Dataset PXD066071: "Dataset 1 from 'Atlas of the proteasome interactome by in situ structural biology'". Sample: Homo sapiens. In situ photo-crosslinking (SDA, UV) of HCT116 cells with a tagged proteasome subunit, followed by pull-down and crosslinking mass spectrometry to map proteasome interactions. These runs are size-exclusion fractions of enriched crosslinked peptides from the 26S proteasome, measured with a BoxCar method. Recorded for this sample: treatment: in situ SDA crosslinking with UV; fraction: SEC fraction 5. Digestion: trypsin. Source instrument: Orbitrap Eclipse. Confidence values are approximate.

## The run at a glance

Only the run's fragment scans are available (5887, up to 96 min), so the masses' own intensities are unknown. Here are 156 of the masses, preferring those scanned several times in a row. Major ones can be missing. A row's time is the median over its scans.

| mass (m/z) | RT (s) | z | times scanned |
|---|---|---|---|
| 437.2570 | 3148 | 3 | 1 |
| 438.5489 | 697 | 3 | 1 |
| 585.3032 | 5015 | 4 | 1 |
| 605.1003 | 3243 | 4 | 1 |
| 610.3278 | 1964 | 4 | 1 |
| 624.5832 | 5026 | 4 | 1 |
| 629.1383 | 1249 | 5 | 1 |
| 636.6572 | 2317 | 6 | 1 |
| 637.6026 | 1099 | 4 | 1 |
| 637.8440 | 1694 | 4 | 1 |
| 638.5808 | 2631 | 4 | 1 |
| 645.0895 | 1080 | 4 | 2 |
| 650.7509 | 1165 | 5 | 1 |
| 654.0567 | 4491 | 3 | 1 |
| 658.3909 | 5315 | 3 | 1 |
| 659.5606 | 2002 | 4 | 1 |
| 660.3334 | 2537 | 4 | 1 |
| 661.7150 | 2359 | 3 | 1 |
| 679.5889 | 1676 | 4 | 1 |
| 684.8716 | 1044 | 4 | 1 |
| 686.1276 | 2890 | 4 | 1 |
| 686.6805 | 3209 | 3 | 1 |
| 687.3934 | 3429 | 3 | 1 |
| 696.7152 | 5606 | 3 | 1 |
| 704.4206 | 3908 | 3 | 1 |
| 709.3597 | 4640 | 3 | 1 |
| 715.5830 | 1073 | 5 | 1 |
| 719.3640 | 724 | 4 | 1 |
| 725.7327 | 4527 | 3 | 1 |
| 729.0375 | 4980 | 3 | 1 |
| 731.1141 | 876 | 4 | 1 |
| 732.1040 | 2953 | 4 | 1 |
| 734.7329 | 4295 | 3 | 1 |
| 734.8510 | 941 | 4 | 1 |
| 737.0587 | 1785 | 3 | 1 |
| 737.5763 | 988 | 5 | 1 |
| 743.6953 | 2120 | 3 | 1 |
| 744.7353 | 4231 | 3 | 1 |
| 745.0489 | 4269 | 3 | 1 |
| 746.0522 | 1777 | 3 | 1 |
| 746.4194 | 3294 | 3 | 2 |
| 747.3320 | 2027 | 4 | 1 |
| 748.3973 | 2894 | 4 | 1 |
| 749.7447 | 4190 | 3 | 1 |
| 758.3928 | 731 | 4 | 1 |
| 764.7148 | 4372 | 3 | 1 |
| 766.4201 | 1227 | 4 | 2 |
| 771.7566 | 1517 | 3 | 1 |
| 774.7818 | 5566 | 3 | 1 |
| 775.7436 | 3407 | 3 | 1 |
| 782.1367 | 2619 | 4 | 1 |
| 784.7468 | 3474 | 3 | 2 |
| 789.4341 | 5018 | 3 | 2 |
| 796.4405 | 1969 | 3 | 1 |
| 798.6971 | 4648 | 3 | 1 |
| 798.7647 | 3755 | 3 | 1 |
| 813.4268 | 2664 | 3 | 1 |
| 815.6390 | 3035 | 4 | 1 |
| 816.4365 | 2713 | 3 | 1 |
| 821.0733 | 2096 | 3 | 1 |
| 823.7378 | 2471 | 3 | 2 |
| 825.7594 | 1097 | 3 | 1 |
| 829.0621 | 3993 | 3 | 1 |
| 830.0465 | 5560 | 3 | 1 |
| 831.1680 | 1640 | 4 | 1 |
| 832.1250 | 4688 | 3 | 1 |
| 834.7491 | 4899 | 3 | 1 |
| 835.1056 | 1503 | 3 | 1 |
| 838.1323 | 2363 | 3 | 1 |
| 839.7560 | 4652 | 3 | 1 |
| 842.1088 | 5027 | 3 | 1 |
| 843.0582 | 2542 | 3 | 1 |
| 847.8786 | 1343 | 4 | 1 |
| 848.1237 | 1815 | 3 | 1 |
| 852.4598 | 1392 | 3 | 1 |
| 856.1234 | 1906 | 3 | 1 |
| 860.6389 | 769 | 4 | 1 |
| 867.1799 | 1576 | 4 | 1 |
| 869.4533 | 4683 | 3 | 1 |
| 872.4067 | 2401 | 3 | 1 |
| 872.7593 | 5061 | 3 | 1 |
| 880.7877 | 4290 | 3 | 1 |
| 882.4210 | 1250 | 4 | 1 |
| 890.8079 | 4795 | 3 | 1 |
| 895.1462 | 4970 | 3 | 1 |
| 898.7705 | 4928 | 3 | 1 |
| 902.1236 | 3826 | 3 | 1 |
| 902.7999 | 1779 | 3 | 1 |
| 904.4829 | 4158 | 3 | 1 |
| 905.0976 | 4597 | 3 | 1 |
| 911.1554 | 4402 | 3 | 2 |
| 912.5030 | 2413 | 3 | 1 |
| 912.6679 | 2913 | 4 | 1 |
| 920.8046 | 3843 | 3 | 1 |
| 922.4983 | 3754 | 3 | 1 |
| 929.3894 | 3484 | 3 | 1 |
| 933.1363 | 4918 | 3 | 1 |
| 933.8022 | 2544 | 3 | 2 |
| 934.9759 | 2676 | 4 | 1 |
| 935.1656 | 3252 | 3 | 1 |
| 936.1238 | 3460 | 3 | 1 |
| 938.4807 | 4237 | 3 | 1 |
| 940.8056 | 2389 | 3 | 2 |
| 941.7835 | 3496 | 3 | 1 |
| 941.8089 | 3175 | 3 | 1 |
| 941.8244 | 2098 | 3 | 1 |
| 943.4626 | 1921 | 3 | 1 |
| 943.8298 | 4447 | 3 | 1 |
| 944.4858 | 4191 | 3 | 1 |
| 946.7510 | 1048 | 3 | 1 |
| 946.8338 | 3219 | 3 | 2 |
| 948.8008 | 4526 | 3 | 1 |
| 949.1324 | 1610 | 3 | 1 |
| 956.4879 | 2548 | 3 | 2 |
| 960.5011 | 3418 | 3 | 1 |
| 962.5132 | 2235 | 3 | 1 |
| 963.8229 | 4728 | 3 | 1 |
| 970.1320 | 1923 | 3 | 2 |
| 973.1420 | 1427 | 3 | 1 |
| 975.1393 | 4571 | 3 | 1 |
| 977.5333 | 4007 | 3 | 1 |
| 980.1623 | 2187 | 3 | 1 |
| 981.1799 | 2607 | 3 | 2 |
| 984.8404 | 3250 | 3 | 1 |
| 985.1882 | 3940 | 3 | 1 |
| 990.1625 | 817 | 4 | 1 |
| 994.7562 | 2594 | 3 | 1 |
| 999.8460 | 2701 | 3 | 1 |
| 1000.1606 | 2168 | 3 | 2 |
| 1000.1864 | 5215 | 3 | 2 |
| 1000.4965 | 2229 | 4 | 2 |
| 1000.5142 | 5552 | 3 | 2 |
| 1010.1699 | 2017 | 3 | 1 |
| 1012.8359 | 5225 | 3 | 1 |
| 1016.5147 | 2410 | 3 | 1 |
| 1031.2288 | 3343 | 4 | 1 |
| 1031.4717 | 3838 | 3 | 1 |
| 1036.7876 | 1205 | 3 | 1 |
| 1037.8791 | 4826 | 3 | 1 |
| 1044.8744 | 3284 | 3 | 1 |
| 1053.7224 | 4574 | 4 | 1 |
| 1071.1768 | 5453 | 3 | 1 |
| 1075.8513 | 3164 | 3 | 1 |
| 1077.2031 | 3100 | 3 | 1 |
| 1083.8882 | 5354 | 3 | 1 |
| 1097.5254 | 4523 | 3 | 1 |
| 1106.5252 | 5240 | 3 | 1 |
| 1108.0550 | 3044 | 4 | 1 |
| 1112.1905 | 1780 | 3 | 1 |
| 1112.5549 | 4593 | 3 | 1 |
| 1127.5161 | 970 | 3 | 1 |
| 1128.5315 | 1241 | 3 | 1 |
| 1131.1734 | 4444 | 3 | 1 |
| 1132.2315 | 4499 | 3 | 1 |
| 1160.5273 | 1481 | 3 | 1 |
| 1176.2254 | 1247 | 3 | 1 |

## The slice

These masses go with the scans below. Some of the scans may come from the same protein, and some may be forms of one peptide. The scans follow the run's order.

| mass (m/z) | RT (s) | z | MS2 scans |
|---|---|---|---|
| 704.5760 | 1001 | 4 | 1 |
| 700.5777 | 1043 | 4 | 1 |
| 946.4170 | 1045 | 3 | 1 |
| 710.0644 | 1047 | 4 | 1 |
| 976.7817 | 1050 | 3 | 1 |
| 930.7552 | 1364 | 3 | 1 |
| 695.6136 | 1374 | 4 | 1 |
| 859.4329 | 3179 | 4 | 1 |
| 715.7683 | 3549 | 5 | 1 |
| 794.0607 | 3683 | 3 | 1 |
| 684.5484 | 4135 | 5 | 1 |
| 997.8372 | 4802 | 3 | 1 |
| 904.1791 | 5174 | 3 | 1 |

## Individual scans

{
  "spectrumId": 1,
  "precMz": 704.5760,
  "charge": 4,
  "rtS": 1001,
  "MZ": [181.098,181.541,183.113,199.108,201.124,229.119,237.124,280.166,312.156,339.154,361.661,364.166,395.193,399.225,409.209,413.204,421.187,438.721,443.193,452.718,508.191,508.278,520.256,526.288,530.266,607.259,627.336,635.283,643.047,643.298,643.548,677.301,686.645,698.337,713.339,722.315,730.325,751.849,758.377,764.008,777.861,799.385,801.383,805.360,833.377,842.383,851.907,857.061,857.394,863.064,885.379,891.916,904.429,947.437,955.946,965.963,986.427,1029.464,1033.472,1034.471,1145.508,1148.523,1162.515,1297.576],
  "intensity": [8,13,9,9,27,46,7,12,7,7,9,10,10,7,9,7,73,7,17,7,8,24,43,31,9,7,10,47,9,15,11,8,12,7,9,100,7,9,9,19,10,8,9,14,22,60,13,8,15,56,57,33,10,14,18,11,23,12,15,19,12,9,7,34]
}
ID: IDPTVTMM(+15.99)QVEEKPDVTYSDVGGC(+57.02)K
How sure: highly likely
Peak labels: internal PT-H2O 181.098; internal PT 199.108; a2 201.124; b2 229.119; internal PDV 312.156; y7^2 361.661; y3 364.166; internal PTVT 399.225; b4-H2O 409.209; internal DPTV 413.204; y4 421.187; y8^2 443.193; internal TMM(+15.99)Q 508.191; b5-H2O 508.278; y5 520.256; b5 526.288; internal PTVTM 530.266; b6 627.336; y6 635.283; internal PTVTMM(+15.99) 677.301; y18^3 686.645; y13^2 713.339; y7 722.315; y19^3 730.325; b7 758.377; y20^3 764.008; y14^2 777.861; b14-H2O^2 799.385; y15-H2O^2 833.377; y15^2 842.383; b15-NH3^2 857.394; y23^3 863.064; y8 885.379; y16^2 891.916; y17-NH3^2 947.437; y17^2 955.946; b17^2 965.963; y9 986.427; y18^2 1029.464; b9 1033.472; b9 M+1 1034.471; y20^2 1145.508; b20^2 1148.523; y12 1297.576

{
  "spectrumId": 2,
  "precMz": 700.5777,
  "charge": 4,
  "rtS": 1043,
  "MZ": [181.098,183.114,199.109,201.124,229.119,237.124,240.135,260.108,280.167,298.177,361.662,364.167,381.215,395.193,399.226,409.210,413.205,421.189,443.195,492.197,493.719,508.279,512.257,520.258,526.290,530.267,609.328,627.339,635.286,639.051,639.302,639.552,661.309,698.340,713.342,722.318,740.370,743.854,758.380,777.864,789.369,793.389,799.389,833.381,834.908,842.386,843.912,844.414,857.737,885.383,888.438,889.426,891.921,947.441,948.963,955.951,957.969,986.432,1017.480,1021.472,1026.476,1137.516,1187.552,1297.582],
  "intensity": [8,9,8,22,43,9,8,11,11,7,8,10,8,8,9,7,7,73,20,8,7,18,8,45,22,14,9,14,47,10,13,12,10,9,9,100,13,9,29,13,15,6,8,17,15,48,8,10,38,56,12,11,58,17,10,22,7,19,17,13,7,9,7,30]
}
Against scan 1, the neutral mass is about 15.99 Da lighter. The peaks in common include scan 1's y8^2, y9, y12, y13^2, y14^2, y15^2, y16^2 and y17^2. Shifted by that mass, divided by the ion's charge: that scan's b9 to 1017.480, b17^2 to 957.969, y18^2 to 1021.472, y20^2 to 1137.516, y23^3 to 857.737.
ID: IDPTVTMMQVEEKPDVTYSDVGGC(+57.02)K
How sure: almost certain
Peak labels: internal PT-H2O 181.098; internal PT 199.109; a2 201.124; b2 229.119; internal MQ 260.108; a3 298.177; y7^2 361.662; y3 364.167; internal PTVT 399.226; b4-H2O 409.210; internal DPTV 413.205; y4 421.189; y8^2 443.195; internal TMMQ 492.197; y9^2 493.719; b5-H2O 508.279; y5 520.258; b5 526.290; internal PTVTM 530.267; b6-H2O 609.328; b6 627.339; y6 635.286; internal PTVTMM 661.309; y13^2 713.342; y7 722.318; b7-H2O 740.370; b7 758.380; y14^2 777.864; y15-H2O^2 833.381; y15^2 842.386; y23^3 857.737; y8 885.383; b8 889.426; y16^2 891.921; y17-NH3^2 947.441; b17-H2O^2 948.963; y17^2 955.951; b17^2 957.969; y9 986.432; b9 1017.480; y18^2 1021.472; y20^2 1137.516; y12 1297.582

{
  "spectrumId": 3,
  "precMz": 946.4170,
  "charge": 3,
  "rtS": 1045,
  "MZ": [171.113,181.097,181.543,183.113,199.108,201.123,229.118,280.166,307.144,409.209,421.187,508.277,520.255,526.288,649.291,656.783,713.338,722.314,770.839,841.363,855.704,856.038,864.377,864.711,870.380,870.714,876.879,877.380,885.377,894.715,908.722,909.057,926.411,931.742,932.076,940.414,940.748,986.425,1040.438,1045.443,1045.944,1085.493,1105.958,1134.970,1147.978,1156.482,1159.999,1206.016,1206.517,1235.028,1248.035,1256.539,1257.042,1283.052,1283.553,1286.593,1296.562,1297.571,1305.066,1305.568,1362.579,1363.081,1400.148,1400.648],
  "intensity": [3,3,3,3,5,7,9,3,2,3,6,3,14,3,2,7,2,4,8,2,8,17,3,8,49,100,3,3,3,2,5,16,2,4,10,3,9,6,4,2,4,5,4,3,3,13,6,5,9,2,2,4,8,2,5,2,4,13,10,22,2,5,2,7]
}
Relative to scan 2, this peptide measures about 37.95 Da heavier. Recurring here: that scan's b5, y4, y5, y7, y8, y9, y12 and y13^2. Shifted by that mass, divided by the ion's charge: scan 2's y18^2 to 1040.438, y20^2 to 1156.482, y23^3 to 870.380.
ID: IDPTVTMMQVEEKPDVTYSDVGGC(+57.02)K with a calcium ion in place of two protons (+37.947 Da); the site is not settled
How sure: highly likely
Peak labels: a2 201.123; b2 229.118; y2 307.144; b4-H2O 409.209; y4 421.187; b5-H2O 508.277; y5 520.255; b5 526.288; y12^2 649.291; y13^2 713.338; y7 722.314; b13^2 770.839; y23^3 870.380; y23^3 M+1 870.714; b15^2 876.879; b15^2 M+1 877.380; y8 885.377; y24^3 908.722; y24^3 M+1 909.057; b16^2 926.411; p-H2O^3 940.414; p-NH3^3 940.748; y9 986.425; y18^2 1040.438; y10 1085.493; y19^2 1105.958; y20-NH3^2 1147.978; y20^2 1156.482; y21^2 1206.016; y21^2 M+1 1206.517; y22-NH3^2 1248.035; y22^2 1256.539; b23-H2O^2 1257.042; y23-NH3^2 1296.562; y12 1297.571; y23^2 1305.066; y23^2 M+1 1305.568; y24^2 1362.579; y24^2 M+1 1363.081

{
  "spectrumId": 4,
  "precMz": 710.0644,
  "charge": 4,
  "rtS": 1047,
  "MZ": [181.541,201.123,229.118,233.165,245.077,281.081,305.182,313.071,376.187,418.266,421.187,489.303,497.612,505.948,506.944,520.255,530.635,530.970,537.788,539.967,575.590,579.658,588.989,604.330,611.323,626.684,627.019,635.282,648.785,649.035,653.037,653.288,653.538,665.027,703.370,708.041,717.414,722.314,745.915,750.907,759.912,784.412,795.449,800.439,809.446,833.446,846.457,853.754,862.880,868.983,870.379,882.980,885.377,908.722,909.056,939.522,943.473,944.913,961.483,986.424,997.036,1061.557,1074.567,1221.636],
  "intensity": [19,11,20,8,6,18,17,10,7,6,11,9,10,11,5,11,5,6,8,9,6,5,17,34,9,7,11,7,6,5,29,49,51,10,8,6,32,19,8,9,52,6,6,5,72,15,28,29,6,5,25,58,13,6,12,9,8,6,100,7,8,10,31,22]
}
ID: IDPTVTMMQVEEKPDVTYSDVGGC(+57.02)K with a calcium ion in place of two protons (+37.947 Da) (unlocalised)
How sure: about even
Peak labels: a2 201.123; b2 229.118; y4 421.187; y5 520.255; y6 635.282; y23^4 653.037; y23^4 M+1 653.288; y23^4 M+2 653.538; y7 722.314; y23^3 870.379; y8 885.377; y24^3 908.722; y24^3 M+1 909.056; y9 986.424

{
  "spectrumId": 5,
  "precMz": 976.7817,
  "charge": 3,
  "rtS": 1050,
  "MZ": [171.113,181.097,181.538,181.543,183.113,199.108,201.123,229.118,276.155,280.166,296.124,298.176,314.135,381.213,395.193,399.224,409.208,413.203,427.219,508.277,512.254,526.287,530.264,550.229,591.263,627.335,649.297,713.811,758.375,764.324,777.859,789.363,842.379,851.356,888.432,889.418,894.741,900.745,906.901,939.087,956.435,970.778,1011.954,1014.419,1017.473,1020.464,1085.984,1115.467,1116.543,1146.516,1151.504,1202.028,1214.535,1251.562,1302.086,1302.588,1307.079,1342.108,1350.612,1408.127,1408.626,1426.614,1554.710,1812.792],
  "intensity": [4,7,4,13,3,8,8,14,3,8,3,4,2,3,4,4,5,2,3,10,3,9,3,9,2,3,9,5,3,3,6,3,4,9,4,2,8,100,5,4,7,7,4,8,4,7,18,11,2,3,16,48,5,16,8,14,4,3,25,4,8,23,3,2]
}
Compared with scan 2, the neutral mass is about 129.04 Da heavier. Recurring here: that scan's b2, b5, b6, b7, b8 and b9. Shifted by that mass: that scan's y4 to 550.229 (y5 here), y5 to 649.297 (y6 here), y6 to 764.324 (y7 here), y7 to 851.356 (y8 here), y8 to 1014.419 (y9 here).
ID: IDPTVTMMQVEEKPDVTYSDVGGC(+57.02)KE
How sure: almost certain
Peak labels: internal PT-CO 171.113; internal PT-H2O 181.097; internal PT 199.108; a2 201.123; b2 229.118; y2 276.155; internal DPT-H2O 296.124; a3 298.176; internal DPT 314.135; a4 399.224; b4-H2O 409.208; internal DPTV 413.203; b4 427.219; b5-H2O 508.277; b5 526.287; internal PTVTM 530.264; y5 550.229; b6 627.335; y6 649.297; y13^2 713.811; b7 758.375; y7 764.324; y14^2 777.859; y15^2 842.379; y8 851.356; b8 889.418; y24^3 900.745; y16^2 906.901; y25^3 939.087; y17^2 956.435; p-H2O^3 970.778; y18-NH3^2 1011.954; y9 1014.419; b9 1017.473; y18^2 1020.464; y19^2 1085.984; y10 1115.467; b10 1116.543; y20^2 1151.504; y21^2 1202.028; y11 1214.535; y22^2 1251.562; y23^2 1302.086; y23^2 M+1 1302.588; y24-NH3^2 1342.108; y24^2 1350.612; y25^2 1408.127; y25^2 M+1 1408.626; y13 1426.614; y14 1554.710; y16 1812.792

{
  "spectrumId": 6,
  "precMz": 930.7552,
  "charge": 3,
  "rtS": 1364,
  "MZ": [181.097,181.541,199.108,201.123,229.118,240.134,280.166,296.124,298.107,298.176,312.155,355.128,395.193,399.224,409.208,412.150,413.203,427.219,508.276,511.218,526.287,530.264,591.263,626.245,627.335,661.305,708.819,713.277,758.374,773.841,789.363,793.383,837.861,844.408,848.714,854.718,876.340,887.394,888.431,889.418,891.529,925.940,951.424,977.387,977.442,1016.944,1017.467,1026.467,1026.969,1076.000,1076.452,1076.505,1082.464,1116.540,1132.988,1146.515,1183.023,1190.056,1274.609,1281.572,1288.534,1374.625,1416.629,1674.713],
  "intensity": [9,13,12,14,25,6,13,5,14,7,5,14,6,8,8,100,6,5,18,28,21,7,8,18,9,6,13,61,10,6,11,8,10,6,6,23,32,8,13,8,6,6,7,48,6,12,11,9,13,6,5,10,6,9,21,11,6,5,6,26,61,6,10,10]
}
Against scan 2, this peptide measures about 9.04 Da lighter. Recurring here: that scan's b2, b5, b6, b7, b8 and b9. Moved by the same mass: scan 2's y3 to 355.128, y4 to 412.150, y5 to 511.218, y6 to 626.245, y7 to 713.277.
ID: IDPTVTMMQVEEKPDVTYSDVGGC(+47.98)K
How sure: highly likely
Peak labels: internal PT-H2O 181.097; internal PT 199.108; a2 201.123; b2 229.118; y2 298.107; a3 298.176; internal PDV 312.155; y3 355.128; a4 399.224; b4-H2O 409.208; y4 412.150; internal DPTV 413.203; b4 427.219; b5-H2O 508.276; y5 511.218; b5 526.287; internal PTVTM 530.264; y6 626.245; b6 627.335; internal PTVTMM 661.305; y13^2 708.819; y7 713.277; b7 758.374; y15^2 837.861; y23^3 854.718; y8 876.340; y16^2 887.394; b8 889.418; y17^2 951.424; y9 977.387; y18^2 1016.944; b9 1017.467; y10 1076.452; y19^2 1082.464; b10 1116.540; y20^2 1132.988; b21^2 1190.056; y23^2 1281.572; y12 1288.534; b12 1374.625; y13 1416.629; y15 1674.713

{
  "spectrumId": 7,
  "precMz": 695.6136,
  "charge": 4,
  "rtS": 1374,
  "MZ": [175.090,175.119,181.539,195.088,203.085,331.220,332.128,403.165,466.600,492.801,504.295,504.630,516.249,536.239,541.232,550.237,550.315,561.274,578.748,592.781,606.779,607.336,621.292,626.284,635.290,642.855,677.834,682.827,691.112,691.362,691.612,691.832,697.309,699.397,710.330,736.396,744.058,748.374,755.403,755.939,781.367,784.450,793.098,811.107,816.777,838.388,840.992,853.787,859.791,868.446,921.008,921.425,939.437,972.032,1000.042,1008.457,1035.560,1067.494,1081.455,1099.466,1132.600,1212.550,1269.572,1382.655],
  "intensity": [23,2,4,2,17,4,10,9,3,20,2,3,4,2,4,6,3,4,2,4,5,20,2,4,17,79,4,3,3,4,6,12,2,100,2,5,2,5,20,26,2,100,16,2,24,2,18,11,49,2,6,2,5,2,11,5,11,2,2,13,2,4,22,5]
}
ID: AMEAIGHAGTC(+57.02)LGILANDGVLLAAERR
How sure: almost certain
Peak labels: a2 175.090; y1 175.119; internal GH 195.088; b2 203.085; y2 331.220; b3 332.128; b4 403.165; y13^3 466.600; y9^2 492.801; y14^3 504.295; y14^3 M+1 504.630; b5 516.249; b11-H2O^2 541.232; b11^2 550.237; y10^2 550.315; b12^2 606.779; y11^2 607.336; b13-H2O^2 626.284; b13^2 635.290; y12^2 642.855; b14-H2O^2 682.827; p-H2O^4 691.112; p-NH3^4 691.362; p-NH3^4 M+1 691.612; b14^2 691.832; y13^2 699.397; b7 710.330; y21^3 736.396; b15^2 748.374; y22^3 755.403; y14^2 755.939; b8 781.367; y15^2 784.450; y23^3 793.098; y24^3 816.777; b9 838.388; y16^2 840.992; y25^3 859.791; y17^2 921.008; b10-H2O 921.425; b10 939.437; y19^2 1000.042; y20^2 1035.560; b11-H2O 1081.455; b11 1099.466; y22^2 1132.600; b12 1212.550; b13 1269.572; b14 1382.655

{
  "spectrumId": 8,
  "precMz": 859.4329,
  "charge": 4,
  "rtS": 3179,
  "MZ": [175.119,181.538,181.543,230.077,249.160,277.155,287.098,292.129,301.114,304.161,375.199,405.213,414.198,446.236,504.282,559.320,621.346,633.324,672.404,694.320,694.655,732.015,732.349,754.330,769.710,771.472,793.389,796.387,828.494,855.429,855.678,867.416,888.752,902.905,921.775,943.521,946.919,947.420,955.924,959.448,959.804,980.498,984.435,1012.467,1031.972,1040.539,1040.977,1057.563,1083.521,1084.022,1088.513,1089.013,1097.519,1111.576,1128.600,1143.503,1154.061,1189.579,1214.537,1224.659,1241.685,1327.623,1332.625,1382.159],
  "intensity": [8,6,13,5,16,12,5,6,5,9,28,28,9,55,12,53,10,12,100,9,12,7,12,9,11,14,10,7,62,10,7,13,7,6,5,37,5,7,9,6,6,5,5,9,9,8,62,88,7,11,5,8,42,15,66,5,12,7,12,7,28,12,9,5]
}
ID: LYQVEYAM(+15.99)EAIGHAGTC(+57.02)LGILANDGVLLAAER
How sure: almost certain
Peak labels: y1 175.119; internal ND 230.077; a2 249.160; b2 277.155; internal NDG 287.098; internal YQ 292.129; internal AND 301.114; y2 304.161; y3 375.199; b3 405.213; internal LAND 414.198; y4 446.236; b4 504.282; y5 559.320; y12^2 621.346; b5 633.324; y6 672.404; y7 771.472; b6 796.387; y8 828.494; b7 867.416; y9 943.521; b17-H2O^2 946.919; b17-H2O^2 M+1 947.420; b17^2 955.924; b18^2 1012.467; b19-H2O^2 1031.972; y10-NH3 1040.539; b19^2 1040.977; y10 1057.563; b20-H2O^2 1088.513; b20-NH3^2 1089.013; b20^2 1097.519; y11-NH3 1111.576; y11 1128.600; b9 1143.503; b21^2 1154.061; b22^2 1189.579; b10 1214.537; y12-NH3 1224.659; y12 1241.685; b11 1327.623; b25^2 1332.625; b26^2 1382.159

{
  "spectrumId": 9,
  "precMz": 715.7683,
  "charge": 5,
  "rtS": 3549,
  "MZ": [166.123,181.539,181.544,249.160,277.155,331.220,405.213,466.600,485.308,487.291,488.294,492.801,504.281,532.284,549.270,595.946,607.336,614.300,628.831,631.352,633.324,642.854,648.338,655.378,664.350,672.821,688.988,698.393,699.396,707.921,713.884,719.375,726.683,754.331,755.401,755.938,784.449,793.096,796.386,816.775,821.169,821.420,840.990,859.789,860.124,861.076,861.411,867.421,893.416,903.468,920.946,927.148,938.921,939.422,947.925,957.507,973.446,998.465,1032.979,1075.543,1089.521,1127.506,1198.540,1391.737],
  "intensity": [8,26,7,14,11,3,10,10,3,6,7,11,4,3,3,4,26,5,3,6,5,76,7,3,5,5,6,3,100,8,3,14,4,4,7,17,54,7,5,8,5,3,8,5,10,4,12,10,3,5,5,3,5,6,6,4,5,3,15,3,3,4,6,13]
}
Against scan 7, this peptide measures about 795.38 Da heavier. Shared peaks include scan 7's y13^3, y14^2, y15^2, y16^2, y22^3, y23^3, y24^3 and y25^3. Shifted by that mass, divided by the ion's charge: that scan's b2 to 998.465 (b8 here), b3 to 1127.506 (b9 here), b4 to 1198.540 (b10 here), b11^2 to 947.925 (b17^2 here), b13^2 to 1032.979 (b19^2 here).
ID: LYQVEYAMEAIGHAGTC(+57.02)LGILANDGVLLAAERR
How sure: almost certain
Peak labels: a2 249.160; b2 277.155; y2 331.220; b3 405.213; y13^3 466.600; y9^2 492.801; b4 504.281; y11^2 607.336; b5 633.324; y12^2 642.854; y6-NH3 698.393; y13^2 699.396; y22^3 755.401; y14^2 755.938; y15^2 784.449; y23^3 793.096; b6 796.386; y24^3 816.775; y16^2 840.990; y25^3 859.789; y25^3 M+1 860.124; b7 867.421; y26^3 903.468; y27^3 927.148; b17-H2O^2 938.921; b17-H2O^2 M+1 939.422; b17^2 947.925; b8 998.465; b19^2 1032.979; b20^2 1089.521; b9 1127.506; b10 1198.540

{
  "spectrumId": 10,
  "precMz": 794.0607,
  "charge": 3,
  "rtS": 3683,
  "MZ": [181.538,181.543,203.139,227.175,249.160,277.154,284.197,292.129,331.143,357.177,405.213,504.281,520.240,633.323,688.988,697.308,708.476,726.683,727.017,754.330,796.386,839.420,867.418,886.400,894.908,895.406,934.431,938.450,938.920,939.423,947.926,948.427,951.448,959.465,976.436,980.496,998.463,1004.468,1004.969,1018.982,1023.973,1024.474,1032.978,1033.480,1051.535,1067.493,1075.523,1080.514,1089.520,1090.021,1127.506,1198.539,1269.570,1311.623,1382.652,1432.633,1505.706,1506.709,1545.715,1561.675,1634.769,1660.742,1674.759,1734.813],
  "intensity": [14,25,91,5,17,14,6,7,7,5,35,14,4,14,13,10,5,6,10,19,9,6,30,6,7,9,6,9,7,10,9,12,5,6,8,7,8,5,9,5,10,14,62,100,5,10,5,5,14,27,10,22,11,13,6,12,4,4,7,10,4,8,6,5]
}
Relative to scan 9, the neutral mass is about 1194.64 Da lighter. Recurring here: that scan's b6, b7, b8, b9, b10, b17^2, b19^2 and b20^2.
ID: LYQVEYAMEAIGHAGTC(+57.02)LGILA
How sure: almost certain
Peak labels: y2 203.139; internal IL 227.175; a2 249.160; b2 277.154; internal LGI 284.197; internal YQ 292.129; internal C(+57.02)LG 331.143; internal QVE 357.177; b3 405.213; b4 504.281; internal YQVE 520.240; b5 633.323; b6 796.386; b7 867.418; b17-H2O^2 938.920; b17-H2O^2 M+1 939.423; b17^2 947.926; b17^2 M+1 948.427; b8 998.463; b18^2 1004.468; b18^2 M+1 1004.969; b19-H2O^2 1023.973; b19-NH3^2 1024.474; b19^2 1032.978; b19^2 M+1 1033.480; y11-H2O 1051.535; b20-H2O^2 1080.514; b20^2 1089.520; b20^2 M+1 1090.021; b9 1127.506; b10 1198.539; b11 1311.623; b13 1505.706; b13 M+1 1506.709; b16 1734.813

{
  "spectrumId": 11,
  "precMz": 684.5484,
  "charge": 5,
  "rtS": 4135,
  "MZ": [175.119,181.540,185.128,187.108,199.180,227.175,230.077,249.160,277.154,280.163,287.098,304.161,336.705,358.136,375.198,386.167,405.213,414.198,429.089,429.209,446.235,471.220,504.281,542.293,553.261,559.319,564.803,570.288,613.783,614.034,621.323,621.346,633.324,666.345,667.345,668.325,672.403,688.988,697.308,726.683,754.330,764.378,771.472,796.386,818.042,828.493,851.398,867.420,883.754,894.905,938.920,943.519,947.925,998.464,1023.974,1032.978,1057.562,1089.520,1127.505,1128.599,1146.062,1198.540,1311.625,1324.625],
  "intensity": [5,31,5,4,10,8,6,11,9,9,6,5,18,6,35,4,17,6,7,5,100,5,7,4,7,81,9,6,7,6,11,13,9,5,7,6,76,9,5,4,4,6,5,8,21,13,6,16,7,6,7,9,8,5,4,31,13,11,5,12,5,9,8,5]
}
Relative to scan 8, the neutral mass is about 16.00 Da lighter. Shared peaks include that scan's y5, y6, y7, y8, y9, y10, y11 and y12^2. Shifted by that mass, divided by the ion's charge: scan 8's b9 to 1127.505, b10 to 1198.540, b11 to 1311.625, b17^2 to 947.925, b19^2 to 1032.978.
ID: LYQVEYAMEAIGHAGTC(+57.02)LGILANDGVLLAAER
How sure: almost certain
Peak labels: y1 175.119; internal AI 185.128; internal IL-CO 199.180; internal IL 227.175; internal ND 230.077; a2 249.160; b2 277.154; y5^2 280.163; internal NDG 287.098; y2 304.161; y6^2 336.705; internal ANDG 358.136; y3 375.198; internal NDGV 386.167; b3 405.213; internal LAND 414.198; y4-NH3 429.209; y4 446.235; b4 504.281; y5-NH3 542.293; y5 559.319; y11^2 564.803; y12^2 621.346; b5 633.324; y6 672.403; y7 771.472; b6 796.386; y8 828.493; b7 867.420; b17-H2O^2 938.920; y9 943.519; b17^2 947.925; b8 998.464; b19-H2O^2 1023.974; b19^2 1032.978; y10 1057.562; b20^2 1089.520; b9 1127.505; y11 1128.599; b21^2 1146.062; b10 1198.540; b11 1311.625; b25^2 1324.625

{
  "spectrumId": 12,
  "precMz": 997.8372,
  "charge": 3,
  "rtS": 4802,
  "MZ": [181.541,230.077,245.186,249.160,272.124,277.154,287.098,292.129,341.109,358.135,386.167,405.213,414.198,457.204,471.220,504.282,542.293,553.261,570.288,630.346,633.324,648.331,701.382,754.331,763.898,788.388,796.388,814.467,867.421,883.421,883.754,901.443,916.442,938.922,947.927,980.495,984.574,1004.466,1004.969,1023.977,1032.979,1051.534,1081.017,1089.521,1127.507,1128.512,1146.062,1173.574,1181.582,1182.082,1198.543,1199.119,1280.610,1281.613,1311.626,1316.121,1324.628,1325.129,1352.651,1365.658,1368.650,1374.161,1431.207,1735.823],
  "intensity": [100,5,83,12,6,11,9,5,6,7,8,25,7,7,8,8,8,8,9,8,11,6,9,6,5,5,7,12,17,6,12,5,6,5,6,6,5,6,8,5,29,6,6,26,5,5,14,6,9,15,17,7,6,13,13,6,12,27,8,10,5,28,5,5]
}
Against scan 11, this peptide measures about 427.22 Da lighter. The peaks in common include that scan's b9, b10, b11, b17^2, b19^2, b20^2, b21^2 and b25^2. Shifted by that mass: scan 11's y6 to 245.186 (y2 here), y10 to 630.346 (y6 here), y11 to 701.382 (y7 here).
ID: LYQVEYAMEAIGHAGTC(+57.02)LGILANDGVLL
How sure: almost certain
Peak labels: internal ND 230.077; y2 245.186; a2 249.160; internal DGV 272.124; b2 277.154; internal NDG 287.098; internal YQ 292.129; internal ANDG 358.135; internal NDGV 386.167; b3 405.213; internal LAND 414.198; b4 504.282; y6 630.346; b5 633.324; y7 701.382; b6 796.388; y8 814.467; b7 867.421; b17-H2O^2 938.922; b17^2 947.927; y10 984.574; b18^2 1004.466; b18^2 M+1 1004.969; b19-H2O^2 1023.977; b19^2 1032.979; b20-NH3^2 1081.017; b20^2 1089.521; b9 1127.507; b9 M+1 1128.512; b21^2 1146.062; b22^2 1181.582; b22^2 M+1 1182.082; b10 1198.543; b11 1311.626; b25-NH3^2 1316.121; b25^2 1324.628; b25^2 M+1 1325.129; b26-NH3^2 1365.658; b12 1368.650; b26^2 1374.161; y27-NH3^2 1431.207

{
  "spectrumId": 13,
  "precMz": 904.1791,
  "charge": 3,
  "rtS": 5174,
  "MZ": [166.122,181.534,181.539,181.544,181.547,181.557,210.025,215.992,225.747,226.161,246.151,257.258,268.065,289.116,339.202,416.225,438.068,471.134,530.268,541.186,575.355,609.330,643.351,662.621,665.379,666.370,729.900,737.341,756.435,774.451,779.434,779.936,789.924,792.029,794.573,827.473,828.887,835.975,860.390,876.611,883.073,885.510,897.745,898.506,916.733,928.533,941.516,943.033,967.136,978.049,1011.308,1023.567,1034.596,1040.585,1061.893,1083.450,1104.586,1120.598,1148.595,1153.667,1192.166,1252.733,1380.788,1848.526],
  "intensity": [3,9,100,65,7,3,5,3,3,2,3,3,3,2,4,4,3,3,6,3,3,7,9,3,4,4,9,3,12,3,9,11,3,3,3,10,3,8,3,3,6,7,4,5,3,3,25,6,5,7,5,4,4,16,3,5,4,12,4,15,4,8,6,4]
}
ID: EIIHLLTGENPLQVLVNAIINSGPR
How sure: almost certain
Peak labels: internal PLQ 339.202; y4 416.225; y5 530.268; b11^2 609.330; y6 643.351; b13^2 729.900; y7 756.435; b14^2 779.434; b14^2 M+1 779.936; y8 827.473; b15^2 835.975; b16^2 885.510; p-NH3^3 898.506; y9 941.516; b18^2 978.049; b19^2 1034.596; y10 1040.585; b10 1120.598; y11 1153.667; y12 1252.733; y13 1380.788

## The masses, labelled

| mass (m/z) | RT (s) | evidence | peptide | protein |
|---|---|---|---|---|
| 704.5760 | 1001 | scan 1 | IDPTVTMM(+15.99)QVEEKPDVTYSDVGGC(+57.02)K | PSMC2 |
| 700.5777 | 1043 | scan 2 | IDPTVTMMQVEEKPDVTYSDVGGC(+57.02)K | PSMC2 |
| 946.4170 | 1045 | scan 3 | IDPTVTMMQVEEKPDVTYSDVGGC(+57.02)K, carrying a calcium ion in place of two protons (+37.947 Da) at an undetermined site | PSMC2 |
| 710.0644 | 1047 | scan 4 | IDPTVTMMQVEEKPDVTYSDVGGC(+57.02)K plus a calcium ion in place of two protons (+37.947 Da), site not determined (only a guess) | PSMC2, if the peptide is right |
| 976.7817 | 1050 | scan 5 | IDPTVTMMQVEEKPDVTYSDVGGC(+57.02)KE | PSMC2 |
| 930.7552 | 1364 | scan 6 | IDPTVTMMQVEEKPDVTYSDVGGC(+47.98)K | PSMC2 |
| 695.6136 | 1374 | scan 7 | AMEAIGHAGTC(+57.02)LGILANDGVLLAAERR | PSMA4 |
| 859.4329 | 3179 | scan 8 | LYQVEYAM(+15.99)EAIGHAGTC(+57.02)LGILANDGVLLAAER | PSMA4 |
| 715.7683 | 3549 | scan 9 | LYQVEYAMEAIGHAGTC(+57.02)LGILANDGVLLAAERR | PSMA4 |
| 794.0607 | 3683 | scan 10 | LYQVEYAMEAIGHAGTC(+57.02)LGILA | PSMA4 |
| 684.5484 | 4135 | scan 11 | LYQVEYAMEAIGHAGTC(+57.02)LGILANDGVLLAAER | PSMA4 |
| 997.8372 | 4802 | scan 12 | LYQVEYAMEAIGHAGTC(+57.02)LGILANDGVLL | PSMA4 |
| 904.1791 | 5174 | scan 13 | EIIHLLTGENPLQVLVNAIINSGPR | RPS5 |

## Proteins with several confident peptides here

- Scans 1, 2, 3, 5 and 6: 2 peptides of 26S proteasome regulatory subunit 7 (PSMC2, P35998). These scans cover residues 157-182 of its 433 residues. Scan 4 may belong here too.
- Scans 7, 8, 9, 10, 11 and 12: 5 peptides of Proteasome subunit alpha type-4 (PSMA4, P25789). These scans cover residues 18-50 of its 261 residues.